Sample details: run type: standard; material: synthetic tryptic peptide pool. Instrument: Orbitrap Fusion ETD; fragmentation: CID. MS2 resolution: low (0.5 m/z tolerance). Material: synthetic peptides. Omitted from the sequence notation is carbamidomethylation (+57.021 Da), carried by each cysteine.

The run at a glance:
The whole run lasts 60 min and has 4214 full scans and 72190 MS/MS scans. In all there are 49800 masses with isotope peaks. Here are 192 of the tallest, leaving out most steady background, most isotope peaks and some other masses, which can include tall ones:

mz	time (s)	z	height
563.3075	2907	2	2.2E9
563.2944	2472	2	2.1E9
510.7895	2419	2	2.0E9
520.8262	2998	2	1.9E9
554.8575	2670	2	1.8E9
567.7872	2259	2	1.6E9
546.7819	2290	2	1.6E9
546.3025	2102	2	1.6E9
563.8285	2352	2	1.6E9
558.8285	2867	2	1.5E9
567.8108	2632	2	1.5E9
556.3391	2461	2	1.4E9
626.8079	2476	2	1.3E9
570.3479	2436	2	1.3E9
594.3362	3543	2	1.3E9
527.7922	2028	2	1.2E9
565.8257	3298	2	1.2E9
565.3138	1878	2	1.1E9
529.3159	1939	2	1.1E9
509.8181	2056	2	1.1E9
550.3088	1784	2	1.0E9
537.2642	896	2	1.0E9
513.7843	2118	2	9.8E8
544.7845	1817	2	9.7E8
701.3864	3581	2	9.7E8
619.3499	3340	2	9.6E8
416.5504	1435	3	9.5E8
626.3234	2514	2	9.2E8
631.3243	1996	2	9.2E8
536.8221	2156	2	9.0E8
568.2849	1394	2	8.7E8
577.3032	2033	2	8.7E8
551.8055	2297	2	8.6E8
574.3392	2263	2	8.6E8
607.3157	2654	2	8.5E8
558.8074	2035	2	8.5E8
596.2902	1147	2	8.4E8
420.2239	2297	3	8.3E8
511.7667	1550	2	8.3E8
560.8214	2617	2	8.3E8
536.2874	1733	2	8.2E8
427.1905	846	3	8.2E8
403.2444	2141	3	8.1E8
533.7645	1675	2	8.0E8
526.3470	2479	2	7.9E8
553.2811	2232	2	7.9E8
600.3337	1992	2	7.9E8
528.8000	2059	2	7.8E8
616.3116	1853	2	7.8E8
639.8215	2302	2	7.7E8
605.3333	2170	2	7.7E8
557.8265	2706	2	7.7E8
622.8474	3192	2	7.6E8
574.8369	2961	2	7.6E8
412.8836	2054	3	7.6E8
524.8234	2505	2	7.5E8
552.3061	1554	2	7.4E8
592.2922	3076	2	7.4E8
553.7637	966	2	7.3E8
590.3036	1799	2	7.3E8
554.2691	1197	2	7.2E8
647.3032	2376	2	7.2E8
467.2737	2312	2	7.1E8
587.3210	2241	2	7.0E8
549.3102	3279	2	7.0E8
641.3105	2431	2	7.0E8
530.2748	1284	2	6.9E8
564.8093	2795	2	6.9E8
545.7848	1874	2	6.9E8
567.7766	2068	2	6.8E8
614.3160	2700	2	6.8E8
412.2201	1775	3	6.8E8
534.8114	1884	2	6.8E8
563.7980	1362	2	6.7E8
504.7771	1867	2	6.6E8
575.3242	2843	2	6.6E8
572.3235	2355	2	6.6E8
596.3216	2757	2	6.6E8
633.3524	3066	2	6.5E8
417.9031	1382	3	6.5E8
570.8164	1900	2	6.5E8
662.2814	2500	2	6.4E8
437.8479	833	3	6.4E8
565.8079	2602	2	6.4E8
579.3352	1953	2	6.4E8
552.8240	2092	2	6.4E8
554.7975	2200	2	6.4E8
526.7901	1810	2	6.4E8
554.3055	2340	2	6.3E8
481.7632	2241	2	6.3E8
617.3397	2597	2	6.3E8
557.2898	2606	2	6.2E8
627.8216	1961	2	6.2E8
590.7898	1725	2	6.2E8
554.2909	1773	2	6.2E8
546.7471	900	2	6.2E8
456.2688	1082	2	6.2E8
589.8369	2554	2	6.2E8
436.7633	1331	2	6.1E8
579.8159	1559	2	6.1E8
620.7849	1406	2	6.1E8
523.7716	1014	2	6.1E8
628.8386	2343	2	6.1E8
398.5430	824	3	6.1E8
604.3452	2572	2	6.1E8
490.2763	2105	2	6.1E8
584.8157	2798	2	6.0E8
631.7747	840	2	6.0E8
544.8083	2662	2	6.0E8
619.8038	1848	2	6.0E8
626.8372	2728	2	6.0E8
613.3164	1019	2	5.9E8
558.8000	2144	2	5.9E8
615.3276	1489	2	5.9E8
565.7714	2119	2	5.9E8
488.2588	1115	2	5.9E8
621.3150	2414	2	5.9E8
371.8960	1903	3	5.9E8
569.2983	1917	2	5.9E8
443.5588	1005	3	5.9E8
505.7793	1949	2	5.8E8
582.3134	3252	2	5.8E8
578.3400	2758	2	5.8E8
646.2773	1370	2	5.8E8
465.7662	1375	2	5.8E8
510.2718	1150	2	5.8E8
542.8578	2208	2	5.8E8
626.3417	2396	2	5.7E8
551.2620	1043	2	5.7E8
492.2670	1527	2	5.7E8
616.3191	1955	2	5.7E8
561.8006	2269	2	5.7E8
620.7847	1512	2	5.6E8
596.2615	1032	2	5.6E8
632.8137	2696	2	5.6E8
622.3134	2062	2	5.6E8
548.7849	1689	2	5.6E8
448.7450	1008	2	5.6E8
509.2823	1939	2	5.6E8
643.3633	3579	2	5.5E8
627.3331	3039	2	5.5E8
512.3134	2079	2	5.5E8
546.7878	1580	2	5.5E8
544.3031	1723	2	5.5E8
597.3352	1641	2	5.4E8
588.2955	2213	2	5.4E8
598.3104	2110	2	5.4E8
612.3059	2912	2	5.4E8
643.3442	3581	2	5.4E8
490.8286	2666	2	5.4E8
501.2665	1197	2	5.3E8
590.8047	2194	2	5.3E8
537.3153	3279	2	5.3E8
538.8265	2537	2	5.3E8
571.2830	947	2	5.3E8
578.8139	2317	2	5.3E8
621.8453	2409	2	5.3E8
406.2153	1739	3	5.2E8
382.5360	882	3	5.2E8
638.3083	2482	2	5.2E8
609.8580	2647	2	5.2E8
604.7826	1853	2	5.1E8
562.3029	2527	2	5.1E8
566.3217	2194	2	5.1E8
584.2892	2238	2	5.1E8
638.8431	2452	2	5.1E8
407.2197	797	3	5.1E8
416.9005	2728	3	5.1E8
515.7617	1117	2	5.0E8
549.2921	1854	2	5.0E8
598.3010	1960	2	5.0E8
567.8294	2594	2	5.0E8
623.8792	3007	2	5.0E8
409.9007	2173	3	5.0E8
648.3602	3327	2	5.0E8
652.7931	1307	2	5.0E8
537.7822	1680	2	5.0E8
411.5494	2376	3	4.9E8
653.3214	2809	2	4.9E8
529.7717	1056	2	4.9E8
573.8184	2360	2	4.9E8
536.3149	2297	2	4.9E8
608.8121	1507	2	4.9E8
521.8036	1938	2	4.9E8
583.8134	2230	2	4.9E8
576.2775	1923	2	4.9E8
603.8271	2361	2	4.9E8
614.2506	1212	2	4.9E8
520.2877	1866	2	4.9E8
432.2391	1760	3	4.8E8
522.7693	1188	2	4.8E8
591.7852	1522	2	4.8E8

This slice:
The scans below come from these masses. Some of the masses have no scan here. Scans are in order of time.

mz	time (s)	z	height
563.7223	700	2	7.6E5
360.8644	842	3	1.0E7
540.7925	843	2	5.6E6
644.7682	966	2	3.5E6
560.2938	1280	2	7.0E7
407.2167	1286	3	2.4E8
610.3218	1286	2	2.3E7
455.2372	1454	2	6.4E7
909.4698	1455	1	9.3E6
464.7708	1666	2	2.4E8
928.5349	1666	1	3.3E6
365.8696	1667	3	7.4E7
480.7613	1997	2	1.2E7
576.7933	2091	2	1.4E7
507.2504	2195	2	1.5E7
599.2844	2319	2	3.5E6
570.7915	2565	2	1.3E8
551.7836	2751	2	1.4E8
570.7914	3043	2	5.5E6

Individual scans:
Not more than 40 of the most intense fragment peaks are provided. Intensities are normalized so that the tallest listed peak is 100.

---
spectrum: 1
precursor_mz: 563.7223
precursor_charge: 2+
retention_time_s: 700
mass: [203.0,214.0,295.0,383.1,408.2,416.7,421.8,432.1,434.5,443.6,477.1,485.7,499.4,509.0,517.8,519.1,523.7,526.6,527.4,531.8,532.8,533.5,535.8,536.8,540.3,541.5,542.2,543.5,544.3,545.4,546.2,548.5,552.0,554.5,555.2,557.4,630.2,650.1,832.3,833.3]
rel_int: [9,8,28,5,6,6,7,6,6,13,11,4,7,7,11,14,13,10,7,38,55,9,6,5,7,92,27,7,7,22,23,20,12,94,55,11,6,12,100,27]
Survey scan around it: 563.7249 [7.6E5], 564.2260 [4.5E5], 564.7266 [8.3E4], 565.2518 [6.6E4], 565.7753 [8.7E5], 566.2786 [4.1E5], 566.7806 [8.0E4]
Best hit: no peptide assigned

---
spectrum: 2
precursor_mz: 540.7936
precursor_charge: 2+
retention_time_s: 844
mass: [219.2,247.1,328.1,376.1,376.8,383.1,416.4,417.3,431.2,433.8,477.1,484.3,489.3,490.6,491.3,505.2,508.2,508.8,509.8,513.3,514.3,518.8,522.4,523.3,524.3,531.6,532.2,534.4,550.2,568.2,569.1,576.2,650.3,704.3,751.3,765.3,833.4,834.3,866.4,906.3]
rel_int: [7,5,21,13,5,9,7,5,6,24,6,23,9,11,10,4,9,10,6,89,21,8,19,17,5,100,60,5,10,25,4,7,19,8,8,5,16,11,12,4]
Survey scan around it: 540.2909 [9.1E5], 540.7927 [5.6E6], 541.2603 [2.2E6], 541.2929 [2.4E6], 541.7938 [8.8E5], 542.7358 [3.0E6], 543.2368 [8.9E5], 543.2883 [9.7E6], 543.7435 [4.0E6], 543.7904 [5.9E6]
Best hit: LTDTHPIQR - 0.99
Fragment ions: 416.4 y3, 513.3 y4, 650.3 y5, 751.3 y6, 376.1 y6²⁺, 866.4 y7, 433.8 y7²⁺, 484.3 y8²⁺, 431.2 b4, 568.2 b5, 906.3 b8, 550.2 b5-H2O, 531.6 precursor-H2O²⁺, 514.3 y4 iso1, 569.1 b5 iso1

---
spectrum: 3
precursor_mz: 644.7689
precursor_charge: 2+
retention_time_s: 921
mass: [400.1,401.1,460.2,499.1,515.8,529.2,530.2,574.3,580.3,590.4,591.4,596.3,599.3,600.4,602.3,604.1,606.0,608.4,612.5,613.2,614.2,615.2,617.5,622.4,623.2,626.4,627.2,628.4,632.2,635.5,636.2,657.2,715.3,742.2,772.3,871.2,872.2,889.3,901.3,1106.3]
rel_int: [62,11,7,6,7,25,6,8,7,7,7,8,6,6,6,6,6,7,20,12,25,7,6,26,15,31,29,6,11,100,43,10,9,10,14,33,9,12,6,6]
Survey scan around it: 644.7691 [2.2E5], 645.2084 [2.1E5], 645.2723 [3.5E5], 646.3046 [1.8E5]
Best hit: EEEEDQEPQR - 0.99
Fragment ions: 400.1 y3, 529.2 y4, 657.2 y5, 772.3 y6, 901.3 y7, 515.8 y8²⁺, 580.3 y9²⁺, 632.2 b5, 889.3 b7, 499.1 b4-H2O, 614.2 b5-H2O, 742.2 b6-H2O, 871.2 b7-H2O, 604.1 a5, 635.5 precursor-H2O²⁺, 401.1 y3 iso1, 530.2 y4 iso1

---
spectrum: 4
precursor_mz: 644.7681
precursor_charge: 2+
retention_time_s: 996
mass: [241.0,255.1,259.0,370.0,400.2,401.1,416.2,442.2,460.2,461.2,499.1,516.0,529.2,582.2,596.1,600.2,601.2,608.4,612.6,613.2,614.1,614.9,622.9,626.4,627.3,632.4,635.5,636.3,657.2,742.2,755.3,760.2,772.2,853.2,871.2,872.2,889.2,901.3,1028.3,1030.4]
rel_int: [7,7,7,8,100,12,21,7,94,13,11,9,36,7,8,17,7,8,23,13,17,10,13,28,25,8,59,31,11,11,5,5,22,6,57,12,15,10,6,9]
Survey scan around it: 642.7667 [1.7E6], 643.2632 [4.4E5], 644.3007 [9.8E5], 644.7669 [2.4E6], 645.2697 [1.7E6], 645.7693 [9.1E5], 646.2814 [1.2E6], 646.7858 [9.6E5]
Same precursor as scan 3. The peaks in common include that scan's b7, y3, y4, y5, y6, y7 and y8²⁺.
Best hit: EEEEDQEPQR - 0.99
Fragment ions: 400.2 y3, 529.2 y4, 657.2 y5, 772.2 y6, 901.3 y7, 1030.4 y8, 516.0 y8²⁺, 259.0 b2, 760.2 b6, 889.2 b7, 755.3 y6-NH3, 442.2 y7-H2O²⁺, 241.0 b2-H2O, 370.0 b3-H2O, 499.1 b4-H2O, 614.1 b5-H2O, 742.2 b6-H2O, 871.2 b7-H2O, 635.5 precursor-H2O²⁺, 401.1 y3 iso1

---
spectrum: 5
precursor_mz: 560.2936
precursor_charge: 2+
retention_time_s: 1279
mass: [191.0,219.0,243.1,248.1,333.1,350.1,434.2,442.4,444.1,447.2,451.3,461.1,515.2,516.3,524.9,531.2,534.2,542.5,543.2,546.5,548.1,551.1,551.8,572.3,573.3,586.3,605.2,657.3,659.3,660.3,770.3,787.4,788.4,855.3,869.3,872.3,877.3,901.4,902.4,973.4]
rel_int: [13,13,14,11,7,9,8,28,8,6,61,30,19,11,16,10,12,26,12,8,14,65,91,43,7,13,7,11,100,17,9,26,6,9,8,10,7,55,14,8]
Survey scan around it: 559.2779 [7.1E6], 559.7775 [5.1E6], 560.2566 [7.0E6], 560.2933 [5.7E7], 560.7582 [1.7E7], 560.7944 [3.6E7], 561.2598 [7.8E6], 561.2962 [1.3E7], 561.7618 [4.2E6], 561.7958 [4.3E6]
Best hit: AFNQSPNLTK - 0.99
Fragment ions: 248.1 y2, 572.3 y5, 659.3 y6, 787.4 y7, 901.4 y8, 451.3 y8²⁺, 524.9 y9²⁺, 219.0 b2, 333.1 b3, 461.1 b4, 548.1 b5, 872.3 b8, 973.4 b9, 770.3 y7-NH3, 444.1 b4-NH3, 531.2 b5-NH3, 855.3 b8-NH3, 191.0 a2, 551.1 precursor-H2O²⁺, 573.3 y5 iso1, 660.3 y6 iso1, 788.4 y7 iso1, 902.4 y8 iso1

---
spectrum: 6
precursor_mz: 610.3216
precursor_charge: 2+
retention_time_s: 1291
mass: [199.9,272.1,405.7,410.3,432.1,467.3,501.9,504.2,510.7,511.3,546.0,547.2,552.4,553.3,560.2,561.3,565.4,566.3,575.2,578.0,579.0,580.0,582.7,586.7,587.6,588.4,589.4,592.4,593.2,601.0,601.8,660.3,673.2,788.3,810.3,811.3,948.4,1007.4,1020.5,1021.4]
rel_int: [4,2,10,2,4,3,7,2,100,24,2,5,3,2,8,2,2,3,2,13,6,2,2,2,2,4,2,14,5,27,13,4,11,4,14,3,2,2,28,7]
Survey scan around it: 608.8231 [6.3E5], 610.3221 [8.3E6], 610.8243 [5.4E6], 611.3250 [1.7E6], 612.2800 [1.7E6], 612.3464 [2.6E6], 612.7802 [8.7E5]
Best hit: AQPLHLQCPR - 0.99
Fragment ions: 272.1 y2, 432.1 y3, 560.2 y4, 673.2 y5, 810.3 y6, 405.7 y6²⁺, 1020.5 y8, 510.7 y8²⁺, 199.9 b2, 547.2 b5, 660.3 b6, 788.3 b7, 948.4 b8, 601.0 precursor-H2O²⁺, 561.3 y4 iso1, 811.3 y6 iso1, 1021.4 y8 iso1

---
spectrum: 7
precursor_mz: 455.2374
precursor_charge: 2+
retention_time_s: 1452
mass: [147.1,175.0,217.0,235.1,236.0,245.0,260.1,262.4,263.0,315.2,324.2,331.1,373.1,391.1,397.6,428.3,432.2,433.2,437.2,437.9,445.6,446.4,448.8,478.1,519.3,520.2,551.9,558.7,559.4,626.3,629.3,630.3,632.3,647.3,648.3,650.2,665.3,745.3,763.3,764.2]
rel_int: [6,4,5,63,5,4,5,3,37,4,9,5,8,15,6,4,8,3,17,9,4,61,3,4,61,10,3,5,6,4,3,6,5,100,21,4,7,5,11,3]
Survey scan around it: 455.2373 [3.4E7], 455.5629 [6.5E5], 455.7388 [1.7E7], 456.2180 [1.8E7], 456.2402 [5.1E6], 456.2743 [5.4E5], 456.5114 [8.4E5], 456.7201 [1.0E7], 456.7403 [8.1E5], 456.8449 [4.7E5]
Best hit: DFQSTALK - 0.99
Fragment ions: 147.1 y1, 260.1 y2, 331.1 y3, 432.2 y4, 519.3 y5, 647.3 y6, 324.2 y6²⁺, 397.6 y7²⁺, 263.0 b2, 391.1 b3, 478.1 b4, 650.2 b6, 763.3 b7, 629.3 y6-H2O, 630.3 y6-NH3, 245.0 b2-H2O, 373.1 b3-H2O, 632.3 b6-H2O, 745.3 b7-H2O, 235.1 a2, 446.4 precursor-H2O²⁺, 433.2 y4 iso1, 520.2 y5 iso1, 648.3 y6 iso1, 764.2 b7 iso1

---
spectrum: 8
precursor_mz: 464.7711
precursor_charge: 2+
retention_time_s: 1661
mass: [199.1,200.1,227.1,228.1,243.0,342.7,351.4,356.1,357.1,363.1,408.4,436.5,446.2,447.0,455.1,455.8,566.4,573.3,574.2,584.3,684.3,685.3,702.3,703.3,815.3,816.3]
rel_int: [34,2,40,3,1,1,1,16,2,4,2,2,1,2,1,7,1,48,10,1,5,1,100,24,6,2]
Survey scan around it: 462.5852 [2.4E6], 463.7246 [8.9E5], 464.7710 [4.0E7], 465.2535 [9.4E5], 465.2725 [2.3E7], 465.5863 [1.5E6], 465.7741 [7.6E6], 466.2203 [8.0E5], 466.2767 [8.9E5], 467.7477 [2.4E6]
Best hit: LLEPISEK - 0.99
Fragment ions: 363.1 y3, 573.3 y5, 702.3 y6, 815.3 y7, 408.4 y7²⁺, 227.1 b2, 356.1 b3, 684.3 y6-H2O, 199.1 a2, 455.8 precursor-H2O²⁺, 357.1 b3 iso1, 574.2 y5 iso1, 703.3 y6 iso1, 816.3 y7 iso1

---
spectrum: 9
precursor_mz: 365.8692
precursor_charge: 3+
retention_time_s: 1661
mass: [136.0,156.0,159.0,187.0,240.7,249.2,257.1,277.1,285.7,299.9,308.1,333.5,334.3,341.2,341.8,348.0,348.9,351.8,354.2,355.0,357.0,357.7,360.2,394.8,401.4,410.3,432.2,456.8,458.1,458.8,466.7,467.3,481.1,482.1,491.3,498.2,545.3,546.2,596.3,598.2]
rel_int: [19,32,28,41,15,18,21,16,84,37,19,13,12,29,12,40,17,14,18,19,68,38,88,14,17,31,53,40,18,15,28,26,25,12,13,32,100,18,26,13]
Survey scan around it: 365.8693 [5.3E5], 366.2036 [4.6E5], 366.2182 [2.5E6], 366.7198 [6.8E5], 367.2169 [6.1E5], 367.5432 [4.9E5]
Best hit: none found

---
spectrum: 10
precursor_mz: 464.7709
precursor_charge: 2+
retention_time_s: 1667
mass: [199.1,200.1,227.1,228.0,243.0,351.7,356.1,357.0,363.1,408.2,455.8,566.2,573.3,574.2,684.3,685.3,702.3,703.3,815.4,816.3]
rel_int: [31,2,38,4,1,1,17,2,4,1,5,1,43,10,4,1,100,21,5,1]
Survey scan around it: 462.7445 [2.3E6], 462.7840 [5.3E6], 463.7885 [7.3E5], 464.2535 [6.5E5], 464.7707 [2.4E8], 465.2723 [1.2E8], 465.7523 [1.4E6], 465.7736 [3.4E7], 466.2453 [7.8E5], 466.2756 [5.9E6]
Same precursor as scan 8 and at about the same time. Recurring here: scan 8's b2, b3, y3, y5, y6 and y7.
Best hit: LLEPISEK - 0.99
Fragment ions: 363.1 y3, 573.3 y5, 702.3 y6, 815.4 y7, 227.1 b2, 356.1 b3, 566.2 b5, 684.3 y6-H2O, 199.1 a2, 455.8 precursor-H2O²⁺, 357.0 b3 iso1, 574.2 y5 iso1, 703.3 y6 iso1, 816.3 y7 iso1

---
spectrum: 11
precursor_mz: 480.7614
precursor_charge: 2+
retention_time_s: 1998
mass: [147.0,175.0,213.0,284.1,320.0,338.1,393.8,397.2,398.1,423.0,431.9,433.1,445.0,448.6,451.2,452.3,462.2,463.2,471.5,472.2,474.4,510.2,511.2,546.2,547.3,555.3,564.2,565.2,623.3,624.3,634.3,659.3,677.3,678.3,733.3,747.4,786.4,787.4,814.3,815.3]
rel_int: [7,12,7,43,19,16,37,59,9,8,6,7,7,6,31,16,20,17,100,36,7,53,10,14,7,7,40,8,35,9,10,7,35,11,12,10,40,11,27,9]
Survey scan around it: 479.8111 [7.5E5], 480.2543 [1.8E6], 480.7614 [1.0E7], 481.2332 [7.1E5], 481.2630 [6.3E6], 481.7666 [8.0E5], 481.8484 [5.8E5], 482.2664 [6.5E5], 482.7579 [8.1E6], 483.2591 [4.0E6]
Best hit: SSYLLIHQ - 0.60 or SSYLIIHQ - 0.35
Fragment ions (best match): 284.1 y2, 397.2 y3, 510.2 y4, 623.3 y5, 786.4 y6, 393.8 y6²⁺, 175.0 b2, 338.1 b3, 451.2 b4, 564.2 b5, 677.3 b6, 814.3 b7, 320.0 b3-H2O, 433.1 b4-H2O, 546.2 b5-H2O, 659.3 b6-H2O, 471.5 precursor-H2O²⁺, 398.1 y3 iso1, 511.2 y4 iso1, 565.2 b5 iso1, 624.3 y5 iso1, 678.3 b6 iso1, 787.4 y6 iso1, 815.3 b7 iso1

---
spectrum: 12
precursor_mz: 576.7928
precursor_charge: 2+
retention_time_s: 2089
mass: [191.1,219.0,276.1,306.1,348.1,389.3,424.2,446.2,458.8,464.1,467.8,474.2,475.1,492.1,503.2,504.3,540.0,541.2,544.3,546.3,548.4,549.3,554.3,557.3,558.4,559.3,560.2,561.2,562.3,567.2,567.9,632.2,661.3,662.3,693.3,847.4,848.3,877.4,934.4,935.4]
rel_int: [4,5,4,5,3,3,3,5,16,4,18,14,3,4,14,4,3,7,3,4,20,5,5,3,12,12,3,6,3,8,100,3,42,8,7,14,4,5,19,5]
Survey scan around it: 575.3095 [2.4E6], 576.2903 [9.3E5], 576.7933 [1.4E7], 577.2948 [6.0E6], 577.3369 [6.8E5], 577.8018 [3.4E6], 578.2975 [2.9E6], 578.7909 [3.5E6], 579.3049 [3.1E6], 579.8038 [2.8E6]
Best hit: AFSWSANLTR - 0.99
Fragment ions: 276.1 y2, 389.3 y3, 503.2 y4, 661.3 y6, 847.4 y7, 424.2 y7²⁺, 934.4 y8, 467.8 y8²⁺, 541.2 y9²⁺, 219.0 b2, 306.1 b3, 492.1 b4, 877.4 b8, 557.3 y5-NH3, 458.8 y8-H2O²⁺, 474.2 b4-H2O, 561.2 b5-H2O, 632.2 b6-H2O, 191.1 a2, 464.1 a4, 567.9 precursor-H2O²⁺, 504.3 y4 iso1, 662.3 y6 iso1, 848.3 y7 iso1, 935.4 y8 iso1

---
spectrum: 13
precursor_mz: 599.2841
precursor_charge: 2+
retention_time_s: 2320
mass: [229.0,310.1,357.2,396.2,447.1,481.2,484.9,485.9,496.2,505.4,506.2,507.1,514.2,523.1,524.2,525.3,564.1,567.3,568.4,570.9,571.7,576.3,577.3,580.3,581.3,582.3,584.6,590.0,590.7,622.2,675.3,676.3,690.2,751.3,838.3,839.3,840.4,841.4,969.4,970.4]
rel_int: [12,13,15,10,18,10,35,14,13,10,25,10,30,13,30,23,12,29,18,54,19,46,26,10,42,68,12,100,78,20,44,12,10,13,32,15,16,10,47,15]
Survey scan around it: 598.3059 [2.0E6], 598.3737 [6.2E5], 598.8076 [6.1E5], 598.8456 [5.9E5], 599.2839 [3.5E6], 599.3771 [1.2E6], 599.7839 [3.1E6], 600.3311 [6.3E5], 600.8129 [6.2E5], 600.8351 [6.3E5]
Best hit: LDMYVEWNK - 0.99
Fragment ions: 447.1 y3, 576.3 y4, 675.3 y5, 838.3 y6, 969.4 y7, 229.0 b2, 523.1 b4, 622.2 b5, 751.3 b6, 590.0 precursor-H2O²⁺, 676.3 y5 iso1, 839.3 y6 iso1, 970.4 y7 iso1

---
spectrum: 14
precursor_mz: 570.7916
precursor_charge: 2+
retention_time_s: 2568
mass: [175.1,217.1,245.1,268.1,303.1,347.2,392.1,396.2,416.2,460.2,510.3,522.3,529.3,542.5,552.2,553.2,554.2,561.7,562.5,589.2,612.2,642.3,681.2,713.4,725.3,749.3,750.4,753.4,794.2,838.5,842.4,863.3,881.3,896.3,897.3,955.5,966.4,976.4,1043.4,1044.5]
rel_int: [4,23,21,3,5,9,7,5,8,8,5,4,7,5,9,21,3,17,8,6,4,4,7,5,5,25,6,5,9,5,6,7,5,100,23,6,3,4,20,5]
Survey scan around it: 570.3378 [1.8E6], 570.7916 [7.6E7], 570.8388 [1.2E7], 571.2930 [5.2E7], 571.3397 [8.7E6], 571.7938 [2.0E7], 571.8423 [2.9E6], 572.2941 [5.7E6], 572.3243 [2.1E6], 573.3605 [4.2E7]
Best hit: PFFCELSIK - 0.99
Fragment ions: 347.2 y3, 460.2 y4, 589.2 y5, 749.3 y6, 896.3 y7, 1043.4 y8, 522.3 y8²⁺, 245.1 b2, 392.1 b3, 552.2 b4, 681.2 b5, 794.2 b6, 881.3 b7, 863.3 b7-H2O, 976.4 b8-H2O, 217.1 a2, 966.4 a8, 561.7 precursor-H2O²⁺, 750.4 y6 iso1, 897.3 y7 iso1, 1044.5 y8 iso1

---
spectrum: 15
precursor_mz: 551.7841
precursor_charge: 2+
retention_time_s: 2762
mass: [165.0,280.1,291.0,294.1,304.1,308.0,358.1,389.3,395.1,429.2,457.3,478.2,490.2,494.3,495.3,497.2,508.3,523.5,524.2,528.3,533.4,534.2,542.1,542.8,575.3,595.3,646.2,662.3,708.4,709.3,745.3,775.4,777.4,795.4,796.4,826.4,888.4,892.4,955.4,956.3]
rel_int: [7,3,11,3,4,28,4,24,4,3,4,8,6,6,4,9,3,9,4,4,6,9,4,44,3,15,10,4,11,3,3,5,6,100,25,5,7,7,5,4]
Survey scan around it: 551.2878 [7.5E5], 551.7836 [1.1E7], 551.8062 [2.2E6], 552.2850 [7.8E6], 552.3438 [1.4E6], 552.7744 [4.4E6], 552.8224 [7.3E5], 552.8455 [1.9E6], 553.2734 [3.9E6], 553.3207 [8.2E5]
Best hit: FCSITSLFK - 0.99
Fragment ions: 294.1 y2, 494.3 y4, 595.3 y5, 708.4 y6, 795.4 y7, 955.4 y8, 478.2 y8²⁺, 308.0 b2, 395.1 b3, 508.3 b4, 777.4 y7-H2O, 291.0 b2-NH3, 490.2 b4-H2O, 280.1 a2, 389.3 y3-H2O or y7-H2O²⁺, 542.8 precursor-H2O²⁺, 709.3 y6 iso1, 796.4 y7 iso1

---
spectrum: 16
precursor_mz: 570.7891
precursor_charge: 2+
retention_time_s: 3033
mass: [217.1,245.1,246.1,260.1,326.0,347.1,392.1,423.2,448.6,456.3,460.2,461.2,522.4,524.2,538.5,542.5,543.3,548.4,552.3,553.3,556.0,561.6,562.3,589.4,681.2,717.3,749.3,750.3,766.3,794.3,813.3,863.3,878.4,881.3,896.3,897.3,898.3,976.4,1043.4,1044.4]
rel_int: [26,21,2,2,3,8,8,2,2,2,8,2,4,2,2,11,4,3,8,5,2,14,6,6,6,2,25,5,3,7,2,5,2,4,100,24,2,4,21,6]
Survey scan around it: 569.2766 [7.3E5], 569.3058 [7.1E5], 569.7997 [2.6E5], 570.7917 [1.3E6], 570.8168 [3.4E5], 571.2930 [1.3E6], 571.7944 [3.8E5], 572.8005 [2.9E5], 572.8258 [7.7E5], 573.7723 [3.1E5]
Same precursor as scan 14, but 8 min later. Recurring here: that scan's b7, y3, y4, y5, y6, y7, y8 and y8²⁺.
Best hit: PFFCELSIK - 0.99
Fragment ions: 260.1 y2, 347.1 y3, 460.2 y4, 589.4 y5, 749.3 y6, 896.3 y7, 448.6 y7²⁺, 1043.4 y8, 522.4 y8²⁺, 245.1 b2, 392.1 b3, 552.3 b4, 681.2 b5, 794.3 b6, 881.3 b7, 878.4 y7-H2O, 863.3 b7-H2O, 976.4 b8-H2O, 217.1 a2, 766.3 a6, 561.6 precursor-H2O²⁺, 461.2 y4 iso1, 750.3 y6 iso1, 897.3 y7 iso1, 1044.4 y8 iso1

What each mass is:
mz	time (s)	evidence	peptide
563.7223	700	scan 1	unlabelled
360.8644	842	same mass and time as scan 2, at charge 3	LTDTHPIQR
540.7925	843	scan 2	LTDTHPIQR
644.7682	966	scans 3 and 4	EEEEDQEPQR
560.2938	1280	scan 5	AFNQSPNLTK
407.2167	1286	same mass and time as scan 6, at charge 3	AQPLHLQCPR
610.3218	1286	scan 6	AQPLHLQCPR
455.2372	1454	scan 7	DFQSTALK
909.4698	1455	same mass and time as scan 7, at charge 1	DFQSTALK
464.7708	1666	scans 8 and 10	LLEPISEK
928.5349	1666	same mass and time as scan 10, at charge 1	LLEPISEK
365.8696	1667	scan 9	unlabelled
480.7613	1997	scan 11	SSYLLIHQ (I or L uncertain)
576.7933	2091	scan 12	AFSWSANLTR
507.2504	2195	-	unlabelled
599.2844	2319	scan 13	LDMYVEWNK
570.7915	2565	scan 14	PFFCELSIK
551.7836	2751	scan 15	FCSITSLFK
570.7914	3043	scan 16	PFFCELSIK